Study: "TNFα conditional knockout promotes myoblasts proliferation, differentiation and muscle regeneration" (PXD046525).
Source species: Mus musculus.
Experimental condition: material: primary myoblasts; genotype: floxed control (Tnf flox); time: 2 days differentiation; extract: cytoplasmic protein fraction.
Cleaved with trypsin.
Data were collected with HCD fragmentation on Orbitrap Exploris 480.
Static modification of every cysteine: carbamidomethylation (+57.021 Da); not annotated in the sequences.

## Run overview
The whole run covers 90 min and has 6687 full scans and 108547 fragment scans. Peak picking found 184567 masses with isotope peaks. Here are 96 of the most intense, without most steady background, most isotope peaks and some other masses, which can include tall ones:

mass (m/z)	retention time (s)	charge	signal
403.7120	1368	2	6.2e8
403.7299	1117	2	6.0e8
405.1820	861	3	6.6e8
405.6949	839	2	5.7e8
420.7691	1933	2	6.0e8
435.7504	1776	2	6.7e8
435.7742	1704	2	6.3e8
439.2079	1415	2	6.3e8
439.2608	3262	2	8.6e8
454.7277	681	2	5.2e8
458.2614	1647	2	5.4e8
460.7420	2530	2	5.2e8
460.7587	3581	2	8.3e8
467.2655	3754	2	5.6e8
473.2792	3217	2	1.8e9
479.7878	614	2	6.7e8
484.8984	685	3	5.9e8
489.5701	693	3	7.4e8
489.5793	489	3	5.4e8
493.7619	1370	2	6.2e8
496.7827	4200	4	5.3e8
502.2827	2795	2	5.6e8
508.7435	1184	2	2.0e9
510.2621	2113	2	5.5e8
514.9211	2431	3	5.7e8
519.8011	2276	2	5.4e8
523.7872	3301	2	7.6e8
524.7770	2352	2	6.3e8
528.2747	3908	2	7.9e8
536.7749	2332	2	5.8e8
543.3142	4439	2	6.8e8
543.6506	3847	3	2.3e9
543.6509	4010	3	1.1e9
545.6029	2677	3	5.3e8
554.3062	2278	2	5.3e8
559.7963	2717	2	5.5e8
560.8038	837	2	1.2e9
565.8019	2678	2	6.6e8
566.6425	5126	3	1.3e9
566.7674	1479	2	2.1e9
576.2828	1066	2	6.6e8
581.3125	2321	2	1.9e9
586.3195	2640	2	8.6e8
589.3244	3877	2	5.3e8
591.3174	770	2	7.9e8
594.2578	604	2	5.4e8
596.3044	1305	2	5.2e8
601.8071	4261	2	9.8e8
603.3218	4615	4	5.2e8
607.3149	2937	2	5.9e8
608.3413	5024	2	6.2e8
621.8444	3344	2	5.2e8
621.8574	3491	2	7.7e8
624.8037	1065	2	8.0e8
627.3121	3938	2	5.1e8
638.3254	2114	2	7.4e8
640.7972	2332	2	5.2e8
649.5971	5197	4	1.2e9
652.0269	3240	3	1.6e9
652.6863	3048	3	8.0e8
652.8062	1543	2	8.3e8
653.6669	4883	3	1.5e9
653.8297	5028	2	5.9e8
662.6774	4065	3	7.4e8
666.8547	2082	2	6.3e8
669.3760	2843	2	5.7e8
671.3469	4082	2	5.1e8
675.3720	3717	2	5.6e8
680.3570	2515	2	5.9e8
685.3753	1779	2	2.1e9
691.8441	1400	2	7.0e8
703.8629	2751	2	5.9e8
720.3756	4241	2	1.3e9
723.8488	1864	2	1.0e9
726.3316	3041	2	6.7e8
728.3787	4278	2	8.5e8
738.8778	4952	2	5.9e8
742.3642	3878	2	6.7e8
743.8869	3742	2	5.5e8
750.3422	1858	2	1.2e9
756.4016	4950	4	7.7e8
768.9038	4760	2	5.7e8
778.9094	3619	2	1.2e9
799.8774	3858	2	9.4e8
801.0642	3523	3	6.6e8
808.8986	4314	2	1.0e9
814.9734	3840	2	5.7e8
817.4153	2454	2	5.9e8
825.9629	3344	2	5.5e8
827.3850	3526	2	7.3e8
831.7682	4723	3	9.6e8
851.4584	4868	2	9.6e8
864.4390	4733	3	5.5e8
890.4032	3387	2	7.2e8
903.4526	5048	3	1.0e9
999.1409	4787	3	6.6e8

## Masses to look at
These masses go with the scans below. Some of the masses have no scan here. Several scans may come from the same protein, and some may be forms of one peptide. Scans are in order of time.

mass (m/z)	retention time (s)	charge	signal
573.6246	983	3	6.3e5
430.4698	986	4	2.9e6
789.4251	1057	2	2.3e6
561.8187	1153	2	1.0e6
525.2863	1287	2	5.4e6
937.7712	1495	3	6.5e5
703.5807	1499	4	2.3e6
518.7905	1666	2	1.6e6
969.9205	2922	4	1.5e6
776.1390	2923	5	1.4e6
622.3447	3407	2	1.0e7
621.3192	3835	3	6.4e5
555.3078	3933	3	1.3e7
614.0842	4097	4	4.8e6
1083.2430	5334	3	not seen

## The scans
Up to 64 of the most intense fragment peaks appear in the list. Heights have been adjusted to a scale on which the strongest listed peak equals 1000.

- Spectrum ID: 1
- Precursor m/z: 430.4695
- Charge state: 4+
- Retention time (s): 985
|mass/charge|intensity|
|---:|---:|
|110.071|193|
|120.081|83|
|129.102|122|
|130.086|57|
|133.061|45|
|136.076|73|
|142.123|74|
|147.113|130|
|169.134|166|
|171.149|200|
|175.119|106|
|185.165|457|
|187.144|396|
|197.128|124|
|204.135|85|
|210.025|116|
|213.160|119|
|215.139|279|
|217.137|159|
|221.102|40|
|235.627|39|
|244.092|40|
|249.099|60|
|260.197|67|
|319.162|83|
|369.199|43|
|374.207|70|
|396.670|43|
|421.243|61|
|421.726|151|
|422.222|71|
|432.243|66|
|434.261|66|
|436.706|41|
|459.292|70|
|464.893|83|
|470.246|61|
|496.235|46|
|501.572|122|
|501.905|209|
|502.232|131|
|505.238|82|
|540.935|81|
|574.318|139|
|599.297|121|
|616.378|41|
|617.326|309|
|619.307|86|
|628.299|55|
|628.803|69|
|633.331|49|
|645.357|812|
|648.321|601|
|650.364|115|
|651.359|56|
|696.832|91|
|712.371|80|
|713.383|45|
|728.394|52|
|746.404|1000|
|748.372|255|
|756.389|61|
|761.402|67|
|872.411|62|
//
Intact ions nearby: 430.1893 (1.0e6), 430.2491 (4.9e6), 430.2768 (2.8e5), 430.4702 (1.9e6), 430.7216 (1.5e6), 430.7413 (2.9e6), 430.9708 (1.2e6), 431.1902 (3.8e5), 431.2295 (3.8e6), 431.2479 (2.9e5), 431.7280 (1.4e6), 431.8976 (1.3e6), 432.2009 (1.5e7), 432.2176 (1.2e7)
Possible sequences:
- VVQHFVHCIETHGR: very strong, 99%
From: Inositol 1,4,5-trisphosphate-gated calcium channel ITPR1 (Itpr1, P11881) (or a close relative)
Peak identities: 110.071 = imm H, 120.081 = imm F, 171.149 = a2+, 175.119 = y1+, 235.627 = y4++, 369.199 = y3+, 436.706 = y7++, 464.893 = y11+++, 470.246 = y4+, 496.235 = y8-H2O++, 505.238 = y8++, 599.297 = y5+, 619.307 = y10-H2O++, 628.299 = y10++, 628.803 = y10++ 13C, 696.832 = y11++, 712.371 = y6+, 872.411 = y7+

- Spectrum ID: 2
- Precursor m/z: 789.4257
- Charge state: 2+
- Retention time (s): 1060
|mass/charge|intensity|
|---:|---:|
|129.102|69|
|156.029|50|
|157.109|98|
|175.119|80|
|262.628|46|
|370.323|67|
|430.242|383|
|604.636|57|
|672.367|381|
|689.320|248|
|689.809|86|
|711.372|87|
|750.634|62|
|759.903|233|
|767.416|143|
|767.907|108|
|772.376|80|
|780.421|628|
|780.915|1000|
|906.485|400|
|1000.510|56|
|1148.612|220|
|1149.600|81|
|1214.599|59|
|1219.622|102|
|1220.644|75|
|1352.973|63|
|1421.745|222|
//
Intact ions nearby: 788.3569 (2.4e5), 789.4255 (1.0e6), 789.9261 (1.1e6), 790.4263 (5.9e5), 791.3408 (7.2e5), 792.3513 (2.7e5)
Possible sequences:
- RPVVTTHDLEAPSR: strong, 90%
From: Microtubule-associated protein 1S (Map1s, Q8C052)
Peak identities: 157.109 = y1-H2O+, 175.119 = y1+, 430.242 = y4+, 672.367 = y6+, 711.372 = y13++, 780.421 = precursor-H2O++, 780.915 = precursor-NH3++, 906.485 = b8+, 1148.612 = b10+, 1219.622 = b11+, 1421.745 = y13+

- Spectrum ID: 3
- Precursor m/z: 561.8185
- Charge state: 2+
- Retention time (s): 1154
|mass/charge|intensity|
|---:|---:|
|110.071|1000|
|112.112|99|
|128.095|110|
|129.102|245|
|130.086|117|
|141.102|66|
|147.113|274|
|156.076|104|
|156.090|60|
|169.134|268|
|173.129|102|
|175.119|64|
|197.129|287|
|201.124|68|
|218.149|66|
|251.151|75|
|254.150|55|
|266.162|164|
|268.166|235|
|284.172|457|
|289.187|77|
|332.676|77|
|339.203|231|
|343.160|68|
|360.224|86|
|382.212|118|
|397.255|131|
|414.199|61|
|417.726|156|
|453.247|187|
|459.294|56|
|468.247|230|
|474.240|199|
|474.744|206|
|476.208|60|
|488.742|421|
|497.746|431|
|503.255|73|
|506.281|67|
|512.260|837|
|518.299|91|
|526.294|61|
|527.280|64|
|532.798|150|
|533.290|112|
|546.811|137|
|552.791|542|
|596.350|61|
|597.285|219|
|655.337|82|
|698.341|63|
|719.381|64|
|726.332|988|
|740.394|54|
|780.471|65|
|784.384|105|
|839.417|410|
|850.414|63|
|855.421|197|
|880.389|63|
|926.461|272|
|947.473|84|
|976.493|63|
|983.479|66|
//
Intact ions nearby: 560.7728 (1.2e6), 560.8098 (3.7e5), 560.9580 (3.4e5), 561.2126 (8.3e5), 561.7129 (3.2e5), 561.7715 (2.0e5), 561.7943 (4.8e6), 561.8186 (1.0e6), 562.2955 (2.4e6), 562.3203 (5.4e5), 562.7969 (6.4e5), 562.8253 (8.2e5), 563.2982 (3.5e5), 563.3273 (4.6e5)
Possible sequences:
- (+26.02)-TGASALHVAAAK: moderate, 75%
From: Protein phosphatase 1 regulatory subunit 12C (Ppp1r12c, Q3UMT1), if the peptide is right
Peak identities: 110.071 = imm H, 129.102 = y1-H2O+, 130.086 = y1-NH3+, 147.113 = y1+, 201.124 = y2-NH3+, 218.149 = y2+, 289.187 = y3+, 332.676 = b7++, 343.160 = b4+, 360.224 = y4+, 382.212 = b8++, 414.199 = b5+, 417.726 = b9++, 453.247 = b10++, 459.294 = y5+, 527.280 = b6+, 596.350 = y6+, 780.471 = y8+

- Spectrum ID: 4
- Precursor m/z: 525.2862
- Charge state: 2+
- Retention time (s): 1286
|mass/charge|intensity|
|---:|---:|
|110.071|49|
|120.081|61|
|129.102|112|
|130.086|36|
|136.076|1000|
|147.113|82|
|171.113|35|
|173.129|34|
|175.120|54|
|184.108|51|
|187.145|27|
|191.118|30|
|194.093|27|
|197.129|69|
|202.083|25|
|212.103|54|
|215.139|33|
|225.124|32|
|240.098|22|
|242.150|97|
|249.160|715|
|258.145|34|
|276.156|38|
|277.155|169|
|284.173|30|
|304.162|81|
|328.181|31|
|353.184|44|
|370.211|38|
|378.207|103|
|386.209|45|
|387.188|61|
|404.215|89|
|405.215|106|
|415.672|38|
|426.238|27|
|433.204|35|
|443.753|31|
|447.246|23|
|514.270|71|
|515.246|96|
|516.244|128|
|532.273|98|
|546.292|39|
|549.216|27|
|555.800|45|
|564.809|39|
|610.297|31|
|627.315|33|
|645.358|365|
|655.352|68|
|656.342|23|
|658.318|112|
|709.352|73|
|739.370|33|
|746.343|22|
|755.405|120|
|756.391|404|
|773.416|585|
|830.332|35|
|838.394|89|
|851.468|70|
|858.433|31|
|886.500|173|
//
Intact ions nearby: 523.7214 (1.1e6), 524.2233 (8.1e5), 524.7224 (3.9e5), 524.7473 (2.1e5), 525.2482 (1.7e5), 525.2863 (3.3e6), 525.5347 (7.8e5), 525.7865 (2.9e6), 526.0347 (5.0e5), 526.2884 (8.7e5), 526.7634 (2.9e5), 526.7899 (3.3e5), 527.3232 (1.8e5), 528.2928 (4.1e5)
Possible sequences:
- YLQLQQEK: very strong, 99%
From: Golgi integral membrane protein 4 (Golim4, Q8BXA1)
Peak identities: 129.102 = y1-H2O+, 130.086 = y1-NH3+, 136.076 = imm Y, 147.113 = y1+, 242.150 = int(LQ), 249.160 = a2+, 258.145 = y2-H2O+, 276.156 = y2+, 277.155 = b2+, 370.211 = int(QLQ), 378.207 = y6-H2O++, 387.188 = y3-NH3+, 404.215 = y3+, 405.215 = b3+, 443.753 = y7++, 515.246 = y4-NH3+, 532.273 = y4+, 645.358 = y5+, 755.405 = y6-H2O+, 773.416 = y6+, 886.500 = y7+

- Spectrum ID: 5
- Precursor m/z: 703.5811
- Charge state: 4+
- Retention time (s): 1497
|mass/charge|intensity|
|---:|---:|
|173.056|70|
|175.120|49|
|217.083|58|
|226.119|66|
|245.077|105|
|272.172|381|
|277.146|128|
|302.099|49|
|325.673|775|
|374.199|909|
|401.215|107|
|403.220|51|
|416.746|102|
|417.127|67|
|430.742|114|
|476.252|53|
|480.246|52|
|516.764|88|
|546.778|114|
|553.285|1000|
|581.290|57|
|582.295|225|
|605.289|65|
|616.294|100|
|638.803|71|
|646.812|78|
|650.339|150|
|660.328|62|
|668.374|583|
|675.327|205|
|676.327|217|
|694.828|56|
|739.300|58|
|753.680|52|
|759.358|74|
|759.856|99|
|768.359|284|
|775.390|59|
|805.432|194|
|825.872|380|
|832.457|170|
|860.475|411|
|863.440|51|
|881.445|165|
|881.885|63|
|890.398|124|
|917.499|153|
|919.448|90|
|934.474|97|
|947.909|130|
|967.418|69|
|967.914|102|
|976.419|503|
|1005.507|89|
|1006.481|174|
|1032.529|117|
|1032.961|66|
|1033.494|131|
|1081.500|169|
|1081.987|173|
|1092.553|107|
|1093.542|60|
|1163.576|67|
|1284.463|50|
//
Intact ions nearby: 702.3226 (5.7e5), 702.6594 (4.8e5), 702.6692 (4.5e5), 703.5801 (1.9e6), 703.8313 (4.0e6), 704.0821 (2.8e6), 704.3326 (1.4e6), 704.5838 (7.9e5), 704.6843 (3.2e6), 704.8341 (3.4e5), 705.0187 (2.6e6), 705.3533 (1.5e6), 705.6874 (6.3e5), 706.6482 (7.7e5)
Possible sequences:
- RPGGAGGPPIGDEDEGGEASAEHPAVEPR: very strong, 99%
From: Protein phosphatase 1 regulatory subunit 12C (Ppp1r12c, Q3UMT1)
Peak identities: 173.056 = int(GD), 175.120 = y1+, 217.083 = int(DE-CO), 245.077 = int(DE), 272.172 = y2+, 277.146 = b7++, 302.099 = int(GDE), 325.673 = b8++, 374.199 = b9++, 401.215 = y3+, 403.220 = y7++, 417.127 = int(GDED), 430.742 = b10++, 480.246 = int(PPIGD), 516.764 = b12++, 546.778 = y10++, 553.285 = b7+, 581.290 = b13++, 582.295 = y11++, 638.803 = b14++, 646.812 = y12++, 650.339 = b8+, 668.374 = y6+, 675.327 = y13++, 694.828 = y14-H2O++, 753.680 = y22+++, 759.358 = y15-H2O++, 759.856 = y15-H2O++ 13C, 768.359 = y15++, 805.432 = y7+, 825.872 = y16++, 860.475 = b10+, 881.885 = y17-NH3++, 890.398 = y17++, 917.499 = b11+, 934.474 = y8+, 947.909 = y18++, 967.418 = y19-H2O++, 967.914 = y19-NH3++, 976.419 = y19++, 1005.507 = y9+, 1032.529 = b12+, 1032.961 = y20++, 1092.553 = y10+, 1163.576 = y11+

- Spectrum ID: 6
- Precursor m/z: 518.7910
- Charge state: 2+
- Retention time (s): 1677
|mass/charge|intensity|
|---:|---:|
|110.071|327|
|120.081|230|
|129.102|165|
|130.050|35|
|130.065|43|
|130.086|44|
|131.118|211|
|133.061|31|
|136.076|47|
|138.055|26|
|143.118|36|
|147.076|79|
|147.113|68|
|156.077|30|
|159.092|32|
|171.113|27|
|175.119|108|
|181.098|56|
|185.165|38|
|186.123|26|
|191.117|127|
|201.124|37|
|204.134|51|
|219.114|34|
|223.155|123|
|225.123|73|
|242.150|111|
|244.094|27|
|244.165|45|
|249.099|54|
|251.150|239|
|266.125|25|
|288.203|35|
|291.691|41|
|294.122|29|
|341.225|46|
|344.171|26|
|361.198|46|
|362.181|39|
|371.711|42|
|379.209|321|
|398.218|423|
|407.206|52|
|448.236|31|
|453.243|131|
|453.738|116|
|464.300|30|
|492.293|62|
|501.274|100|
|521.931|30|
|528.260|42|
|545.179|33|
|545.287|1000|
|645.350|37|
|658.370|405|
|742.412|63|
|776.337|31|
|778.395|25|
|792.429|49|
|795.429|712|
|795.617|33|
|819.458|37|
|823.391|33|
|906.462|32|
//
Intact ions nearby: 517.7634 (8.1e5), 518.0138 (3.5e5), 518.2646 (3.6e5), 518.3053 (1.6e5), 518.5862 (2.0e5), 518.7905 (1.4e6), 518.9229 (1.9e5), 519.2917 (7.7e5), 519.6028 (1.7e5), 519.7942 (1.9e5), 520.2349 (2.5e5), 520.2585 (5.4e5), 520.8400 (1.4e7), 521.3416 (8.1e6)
Possible sequences:
- LQHLPCLR: very strong, 99%
From: Microtubule-associated protein 1S (Map1s, Q8C052)
Peak identities: 110.071 = imm H, 175.119 = y1+, 223.155 = int(HL-CO), 225.123 = b2-NH3+, 242.150 = b2+, 251.150 = int(HL), 266.125 = int(QH), 288.203 = y2+, 361.198 = b3-H2O+, 362.181 = b3-NH3+, 379.209 = b3+, 398.218 = y6++, 448.236 = y3+, 453.738 = y7-NH3++, 464.300 = a4+, 492.293 = b4+, 528.260 = y4-NH3+, 545.287 = y4+, 658.370 = y5+, 795.429 = y6+, 906.462 = y7-NH3+

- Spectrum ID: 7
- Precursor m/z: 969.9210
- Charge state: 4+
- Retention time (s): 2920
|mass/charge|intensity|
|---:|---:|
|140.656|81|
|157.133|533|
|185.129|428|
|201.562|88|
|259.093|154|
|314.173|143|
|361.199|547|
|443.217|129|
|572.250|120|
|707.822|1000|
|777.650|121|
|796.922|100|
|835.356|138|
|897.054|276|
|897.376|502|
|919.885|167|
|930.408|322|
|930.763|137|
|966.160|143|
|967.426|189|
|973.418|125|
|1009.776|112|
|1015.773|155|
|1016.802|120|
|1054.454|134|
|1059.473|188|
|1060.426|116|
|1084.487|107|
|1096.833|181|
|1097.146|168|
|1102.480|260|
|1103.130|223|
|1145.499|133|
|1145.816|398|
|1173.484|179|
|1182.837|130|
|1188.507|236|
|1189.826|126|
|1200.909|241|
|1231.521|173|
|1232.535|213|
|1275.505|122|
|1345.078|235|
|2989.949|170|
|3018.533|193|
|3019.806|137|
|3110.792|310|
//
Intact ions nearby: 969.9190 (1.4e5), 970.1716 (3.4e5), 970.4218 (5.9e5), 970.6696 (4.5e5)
Possible sequences:
- ALEEEEMEQVGQAEHLEEEHDPSPEEQDRDWR: strong, 90%
From: Golgi integral membrane protein 4 (Golim4, Q8BXA1)
Peak identities: 157.133 = a2+, 185.129 = b2+, 259.093 = int(EE), 314.173 = b3+, 361.199 = y2+, 443.217 = b4+, 572.250 = b5+, 707.822 = y11++, 835.356 = y20+++, 897.054 = y22+++, 1015.773 = y25+++, 1059.473 = y26+++, 1102.480 = y27+++, 1145.499 = y28+++, 1188.507 = b10+, 1231.521 = y30+++, 1345.078 = y22++

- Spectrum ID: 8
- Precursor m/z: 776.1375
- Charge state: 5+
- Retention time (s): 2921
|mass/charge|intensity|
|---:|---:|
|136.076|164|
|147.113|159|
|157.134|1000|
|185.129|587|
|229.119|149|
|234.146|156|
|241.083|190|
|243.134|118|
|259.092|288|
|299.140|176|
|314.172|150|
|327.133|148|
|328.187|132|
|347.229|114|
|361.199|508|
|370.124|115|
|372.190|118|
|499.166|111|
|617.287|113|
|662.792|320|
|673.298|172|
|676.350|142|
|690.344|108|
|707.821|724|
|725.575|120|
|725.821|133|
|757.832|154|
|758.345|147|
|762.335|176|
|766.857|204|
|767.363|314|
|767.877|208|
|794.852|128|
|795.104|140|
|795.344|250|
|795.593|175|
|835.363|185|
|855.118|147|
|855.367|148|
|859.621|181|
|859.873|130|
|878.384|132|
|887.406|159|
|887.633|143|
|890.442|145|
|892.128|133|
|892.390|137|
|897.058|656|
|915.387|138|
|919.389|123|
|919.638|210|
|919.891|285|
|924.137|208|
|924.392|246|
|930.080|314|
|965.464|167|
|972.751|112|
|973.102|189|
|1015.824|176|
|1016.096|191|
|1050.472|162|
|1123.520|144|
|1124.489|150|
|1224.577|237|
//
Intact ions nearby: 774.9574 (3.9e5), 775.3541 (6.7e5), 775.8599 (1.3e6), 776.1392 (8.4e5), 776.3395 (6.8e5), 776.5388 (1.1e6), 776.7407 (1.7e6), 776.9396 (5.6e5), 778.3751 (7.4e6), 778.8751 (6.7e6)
Same neutral mass as scan 7, in a different charge state and at about the same time. Recurring here: that scan's b2+, b3+, y2+, y11++, y20+++ and y22+++.
Possible sequences:
- ALEEEEMEQVGQAEHLEEEHDPSPEEQDRDWR: strong, 90%
From: Golgi integral membrane protein 4 (Golim4, Q8BXA1)
Peak identities: 157.134 = a2+, 185.129 = b2+, 314.172 = b3+, 361.199 = y2+, 707.821 = y11++, 835.363 = y20+++, 897.058 = y22+++, 915.387 = b24+++, 930.080 = y23+++

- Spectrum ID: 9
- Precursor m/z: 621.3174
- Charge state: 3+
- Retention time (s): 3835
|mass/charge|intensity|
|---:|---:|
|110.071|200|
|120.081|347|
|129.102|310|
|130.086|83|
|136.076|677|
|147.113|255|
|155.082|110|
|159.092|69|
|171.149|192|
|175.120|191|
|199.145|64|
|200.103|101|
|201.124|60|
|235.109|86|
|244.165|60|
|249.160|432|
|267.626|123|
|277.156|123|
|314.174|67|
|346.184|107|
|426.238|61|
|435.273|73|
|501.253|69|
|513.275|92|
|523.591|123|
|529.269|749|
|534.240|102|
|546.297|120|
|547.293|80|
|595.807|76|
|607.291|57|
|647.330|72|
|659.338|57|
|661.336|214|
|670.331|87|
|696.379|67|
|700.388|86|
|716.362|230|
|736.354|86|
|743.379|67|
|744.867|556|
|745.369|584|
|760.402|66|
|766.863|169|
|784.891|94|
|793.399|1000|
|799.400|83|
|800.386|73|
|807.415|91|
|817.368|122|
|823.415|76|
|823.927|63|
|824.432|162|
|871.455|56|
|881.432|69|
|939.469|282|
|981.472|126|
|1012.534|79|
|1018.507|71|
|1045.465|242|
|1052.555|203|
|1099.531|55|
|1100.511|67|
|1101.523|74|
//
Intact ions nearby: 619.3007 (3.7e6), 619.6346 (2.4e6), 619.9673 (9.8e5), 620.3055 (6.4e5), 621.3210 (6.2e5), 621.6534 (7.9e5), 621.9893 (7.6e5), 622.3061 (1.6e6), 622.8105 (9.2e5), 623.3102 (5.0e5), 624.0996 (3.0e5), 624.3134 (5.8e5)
Possible sequences:
- YLPGGGAGHLDQNFFLR: very strong, 99%
From: Microtubule-associated protein 1S (Map1s, Q8C052)
Peak identities: 110.071 = imm H, 120.081 = imm F, 136.076 = imm Y, 155.082 = int(PG), 175.120 = y1+, 249.160 = a2+, 277.156 = b2+, 435.273 = y3+, 529.269 = y15+++, 659.338 = y11++, 696.379 = y5+, 716.362 = y13++, 736.354 = y14-NH3++, 744.867 = y14++, 745.369 = y14++ 13C, 784.891 = y15-NH3++, 793.399 = y15++, 807.415 = y6-NH3+, 939.469 = y7+, 1052.555 = y8+

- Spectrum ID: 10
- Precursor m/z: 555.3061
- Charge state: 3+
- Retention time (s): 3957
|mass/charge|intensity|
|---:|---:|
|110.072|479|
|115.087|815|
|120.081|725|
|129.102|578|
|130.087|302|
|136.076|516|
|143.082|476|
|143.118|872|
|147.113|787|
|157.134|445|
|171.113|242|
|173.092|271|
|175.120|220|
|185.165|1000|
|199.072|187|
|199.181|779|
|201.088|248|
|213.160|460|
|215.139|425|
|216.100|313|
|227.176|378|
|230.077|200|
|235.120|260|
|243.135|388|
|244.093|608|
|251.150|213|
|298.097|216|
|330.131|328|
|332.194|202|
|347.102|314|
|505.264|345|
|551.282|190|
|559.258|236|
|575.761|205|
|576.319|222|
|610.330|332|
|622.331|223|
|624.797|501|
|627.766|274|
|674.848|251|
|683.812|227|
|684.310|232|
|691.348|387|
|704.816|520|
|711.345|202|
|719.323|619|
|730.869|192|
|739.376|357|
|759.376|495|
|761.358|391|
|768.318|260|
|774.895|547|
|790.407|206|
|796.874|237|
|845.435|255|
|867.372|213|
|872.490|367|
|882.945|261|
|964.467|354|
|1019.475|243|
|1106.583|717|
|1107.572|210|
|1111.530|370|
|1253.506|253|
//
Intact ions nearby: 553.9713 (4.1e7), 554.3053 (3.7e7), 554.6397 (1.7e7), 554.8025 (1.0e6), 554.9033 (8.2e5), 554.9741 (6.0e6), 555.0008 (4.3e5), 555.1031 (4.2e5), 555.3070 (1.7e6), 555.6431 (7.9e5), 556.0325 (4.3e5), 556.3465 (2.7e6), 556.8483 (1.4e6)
Possible sequences: unassigned

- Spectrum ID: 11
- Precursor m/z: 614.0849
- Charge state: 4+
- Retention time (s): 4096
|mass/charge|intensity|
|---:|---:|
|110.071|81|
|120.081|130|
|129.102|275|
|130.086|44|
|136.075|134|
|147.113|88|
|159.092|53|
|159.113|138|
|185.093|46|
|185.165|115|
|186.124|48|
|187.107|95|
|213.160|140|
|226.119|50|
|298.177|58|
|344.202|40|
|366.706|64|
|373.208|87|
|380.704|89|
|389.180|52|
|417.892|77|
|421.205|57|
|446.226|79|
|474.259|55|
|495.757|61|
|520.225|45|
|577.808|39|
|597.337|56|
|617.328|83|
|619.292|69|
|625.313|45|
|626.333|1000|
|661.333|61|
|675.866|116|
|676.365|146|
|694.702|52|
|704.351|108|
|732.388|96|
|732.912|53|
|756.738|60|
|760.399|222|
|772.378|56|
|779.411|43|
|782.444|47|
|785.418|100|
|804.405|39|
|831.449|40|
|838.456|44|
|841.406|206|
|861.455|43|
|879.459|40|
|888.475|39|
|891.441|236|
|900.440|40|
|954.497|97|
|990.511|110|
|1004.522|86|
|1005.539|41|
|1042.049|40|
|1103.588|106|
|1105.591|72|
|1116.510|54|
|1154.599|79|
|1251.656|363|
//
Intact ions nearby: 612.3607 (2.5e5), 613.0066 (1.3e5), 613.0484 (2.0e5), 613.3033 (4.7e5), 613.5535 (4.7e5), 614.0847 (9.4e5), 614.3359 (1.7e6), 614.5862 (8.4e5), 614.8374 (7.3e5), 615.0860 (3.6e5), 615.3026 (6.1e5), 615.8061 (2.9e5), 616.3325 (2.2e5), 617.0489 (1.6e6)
Possible sequences: none found

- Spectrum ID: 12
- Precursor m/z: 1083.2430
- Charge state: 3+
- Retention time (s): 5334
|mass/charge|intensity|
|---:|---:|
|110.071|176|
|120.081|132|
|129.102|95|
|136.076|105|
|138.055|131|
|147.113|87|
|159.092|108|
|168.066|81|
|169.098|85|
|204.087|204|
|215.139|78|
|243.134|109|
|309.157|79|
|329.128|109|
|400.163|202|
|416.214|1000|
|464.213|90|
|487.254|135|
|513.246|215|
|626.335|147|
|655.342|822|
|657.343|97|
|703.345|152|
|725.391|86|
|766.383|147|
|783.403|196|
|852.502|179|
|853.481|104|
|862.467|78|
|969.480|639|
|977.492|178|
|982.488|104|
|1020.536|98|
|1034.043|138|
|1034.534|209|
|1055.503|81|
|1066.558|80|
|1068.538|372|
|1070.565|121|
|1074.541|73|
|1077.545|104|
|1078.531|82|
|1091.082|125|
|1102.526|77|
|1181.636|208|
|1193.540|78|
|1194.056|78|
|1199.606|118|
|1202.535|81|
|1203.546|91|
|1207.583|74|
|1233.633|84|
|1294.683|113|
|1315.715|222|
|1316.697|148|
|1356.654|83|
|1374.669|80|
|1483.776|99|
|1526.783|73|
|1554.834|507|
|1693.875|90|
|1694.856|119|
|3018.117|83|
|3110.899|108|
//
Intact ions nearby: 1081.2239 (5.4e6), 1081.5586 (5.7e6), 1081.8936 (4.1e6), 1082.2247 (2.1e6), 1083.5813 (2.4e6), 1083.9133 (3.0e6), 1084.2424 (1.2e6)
Possible sequences:
- LELFVLHPPPGDPAAPACALLVWQPAAPGDK: strong, 90%
From: Microtubule-associated protein 1S (Map1s, Q8C052)
Peak identities: 110.071 = imm H, 120.081 = imm F, 129.102 = y1-H2O+, 147.113 = y1+, 159.092 = imm W, 169.098 = int(PA), 215.139 = a2+, 243.134 = b2+, 329.128 = int(PAC), 400.163 = int(APAC), 416.214 = y4+, 464.213 = int(PPPGD), 487.254 = y5+, 513.246 = int(PACAL), 626.335 = int(PACALL), 655.342 = y7+, 766.383 = y8-NH3+, 783.403 = y8+, 852.502 = b7+, 969.480 = y9+, 977.492 = b19++, 1034.043 = b20++, 1068.538 = y10+, 1181.636 = y11+, 1315.715 = b12+, 1554.834 = b15+, 1693.875 = y16+

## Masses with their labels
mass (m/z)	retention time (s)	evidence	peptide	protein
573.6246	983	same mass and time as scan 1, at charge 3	VVQHFVHCIETHGR	Itpr1 (or a close relative)
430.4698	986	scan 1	VVQHFVHCIETHGR	Itpr1 (or a close relative)
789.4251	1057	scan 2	RPVVTTHDLEAPSR	Map1s
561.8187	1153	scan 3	(+26.02)-TGASALHVAAAK (uncertain)	Ppp1r12c, if the peptide is right
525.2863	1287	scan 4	YLQLQQEK	Golim4
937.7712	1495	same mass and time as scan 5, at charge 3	RPGGAGGPPIGDEDEGGEASAEHPAVEPR	Ppp1r12c
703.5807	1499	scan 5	RPGGAGGPPIGDEDEGGEASAEHPAVEPR	Ppp1r12c
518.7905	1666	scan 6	LQHLPCLR	Map1s
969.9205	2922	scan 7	ALEEEEMEQVGQAEHLEEEHDPSPEEQDRDWR	Golim4
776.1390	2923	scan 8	ALEEEEMEQVGQAEHLEEEHDPSPEEQDRDWR	Golim4
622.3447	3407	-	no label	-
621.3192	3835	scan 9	YLPGGGAGHLDQNFFLR	Map1s
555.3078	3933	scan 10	no label	-
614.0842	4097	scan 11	no label	-
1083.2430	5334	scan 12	LELFVLHPPPGDPAAPACALLVWQPAAPGDK	Map1s

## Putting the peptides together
- Scans 2, 6, 9 and 12: 4 peptides of Microtubule-associated protein 1S (Map1s, Q8C052). These scans cover residues 386-416, 438-459 and 868-884 of its 973 residues.
- Scans 4, 7 and 8: 2 peptides of Golgi integral membrane protein 4 (Golim4, Q8BXA1). These scans cover residues 157-164 and 306-337 of its 655 residues.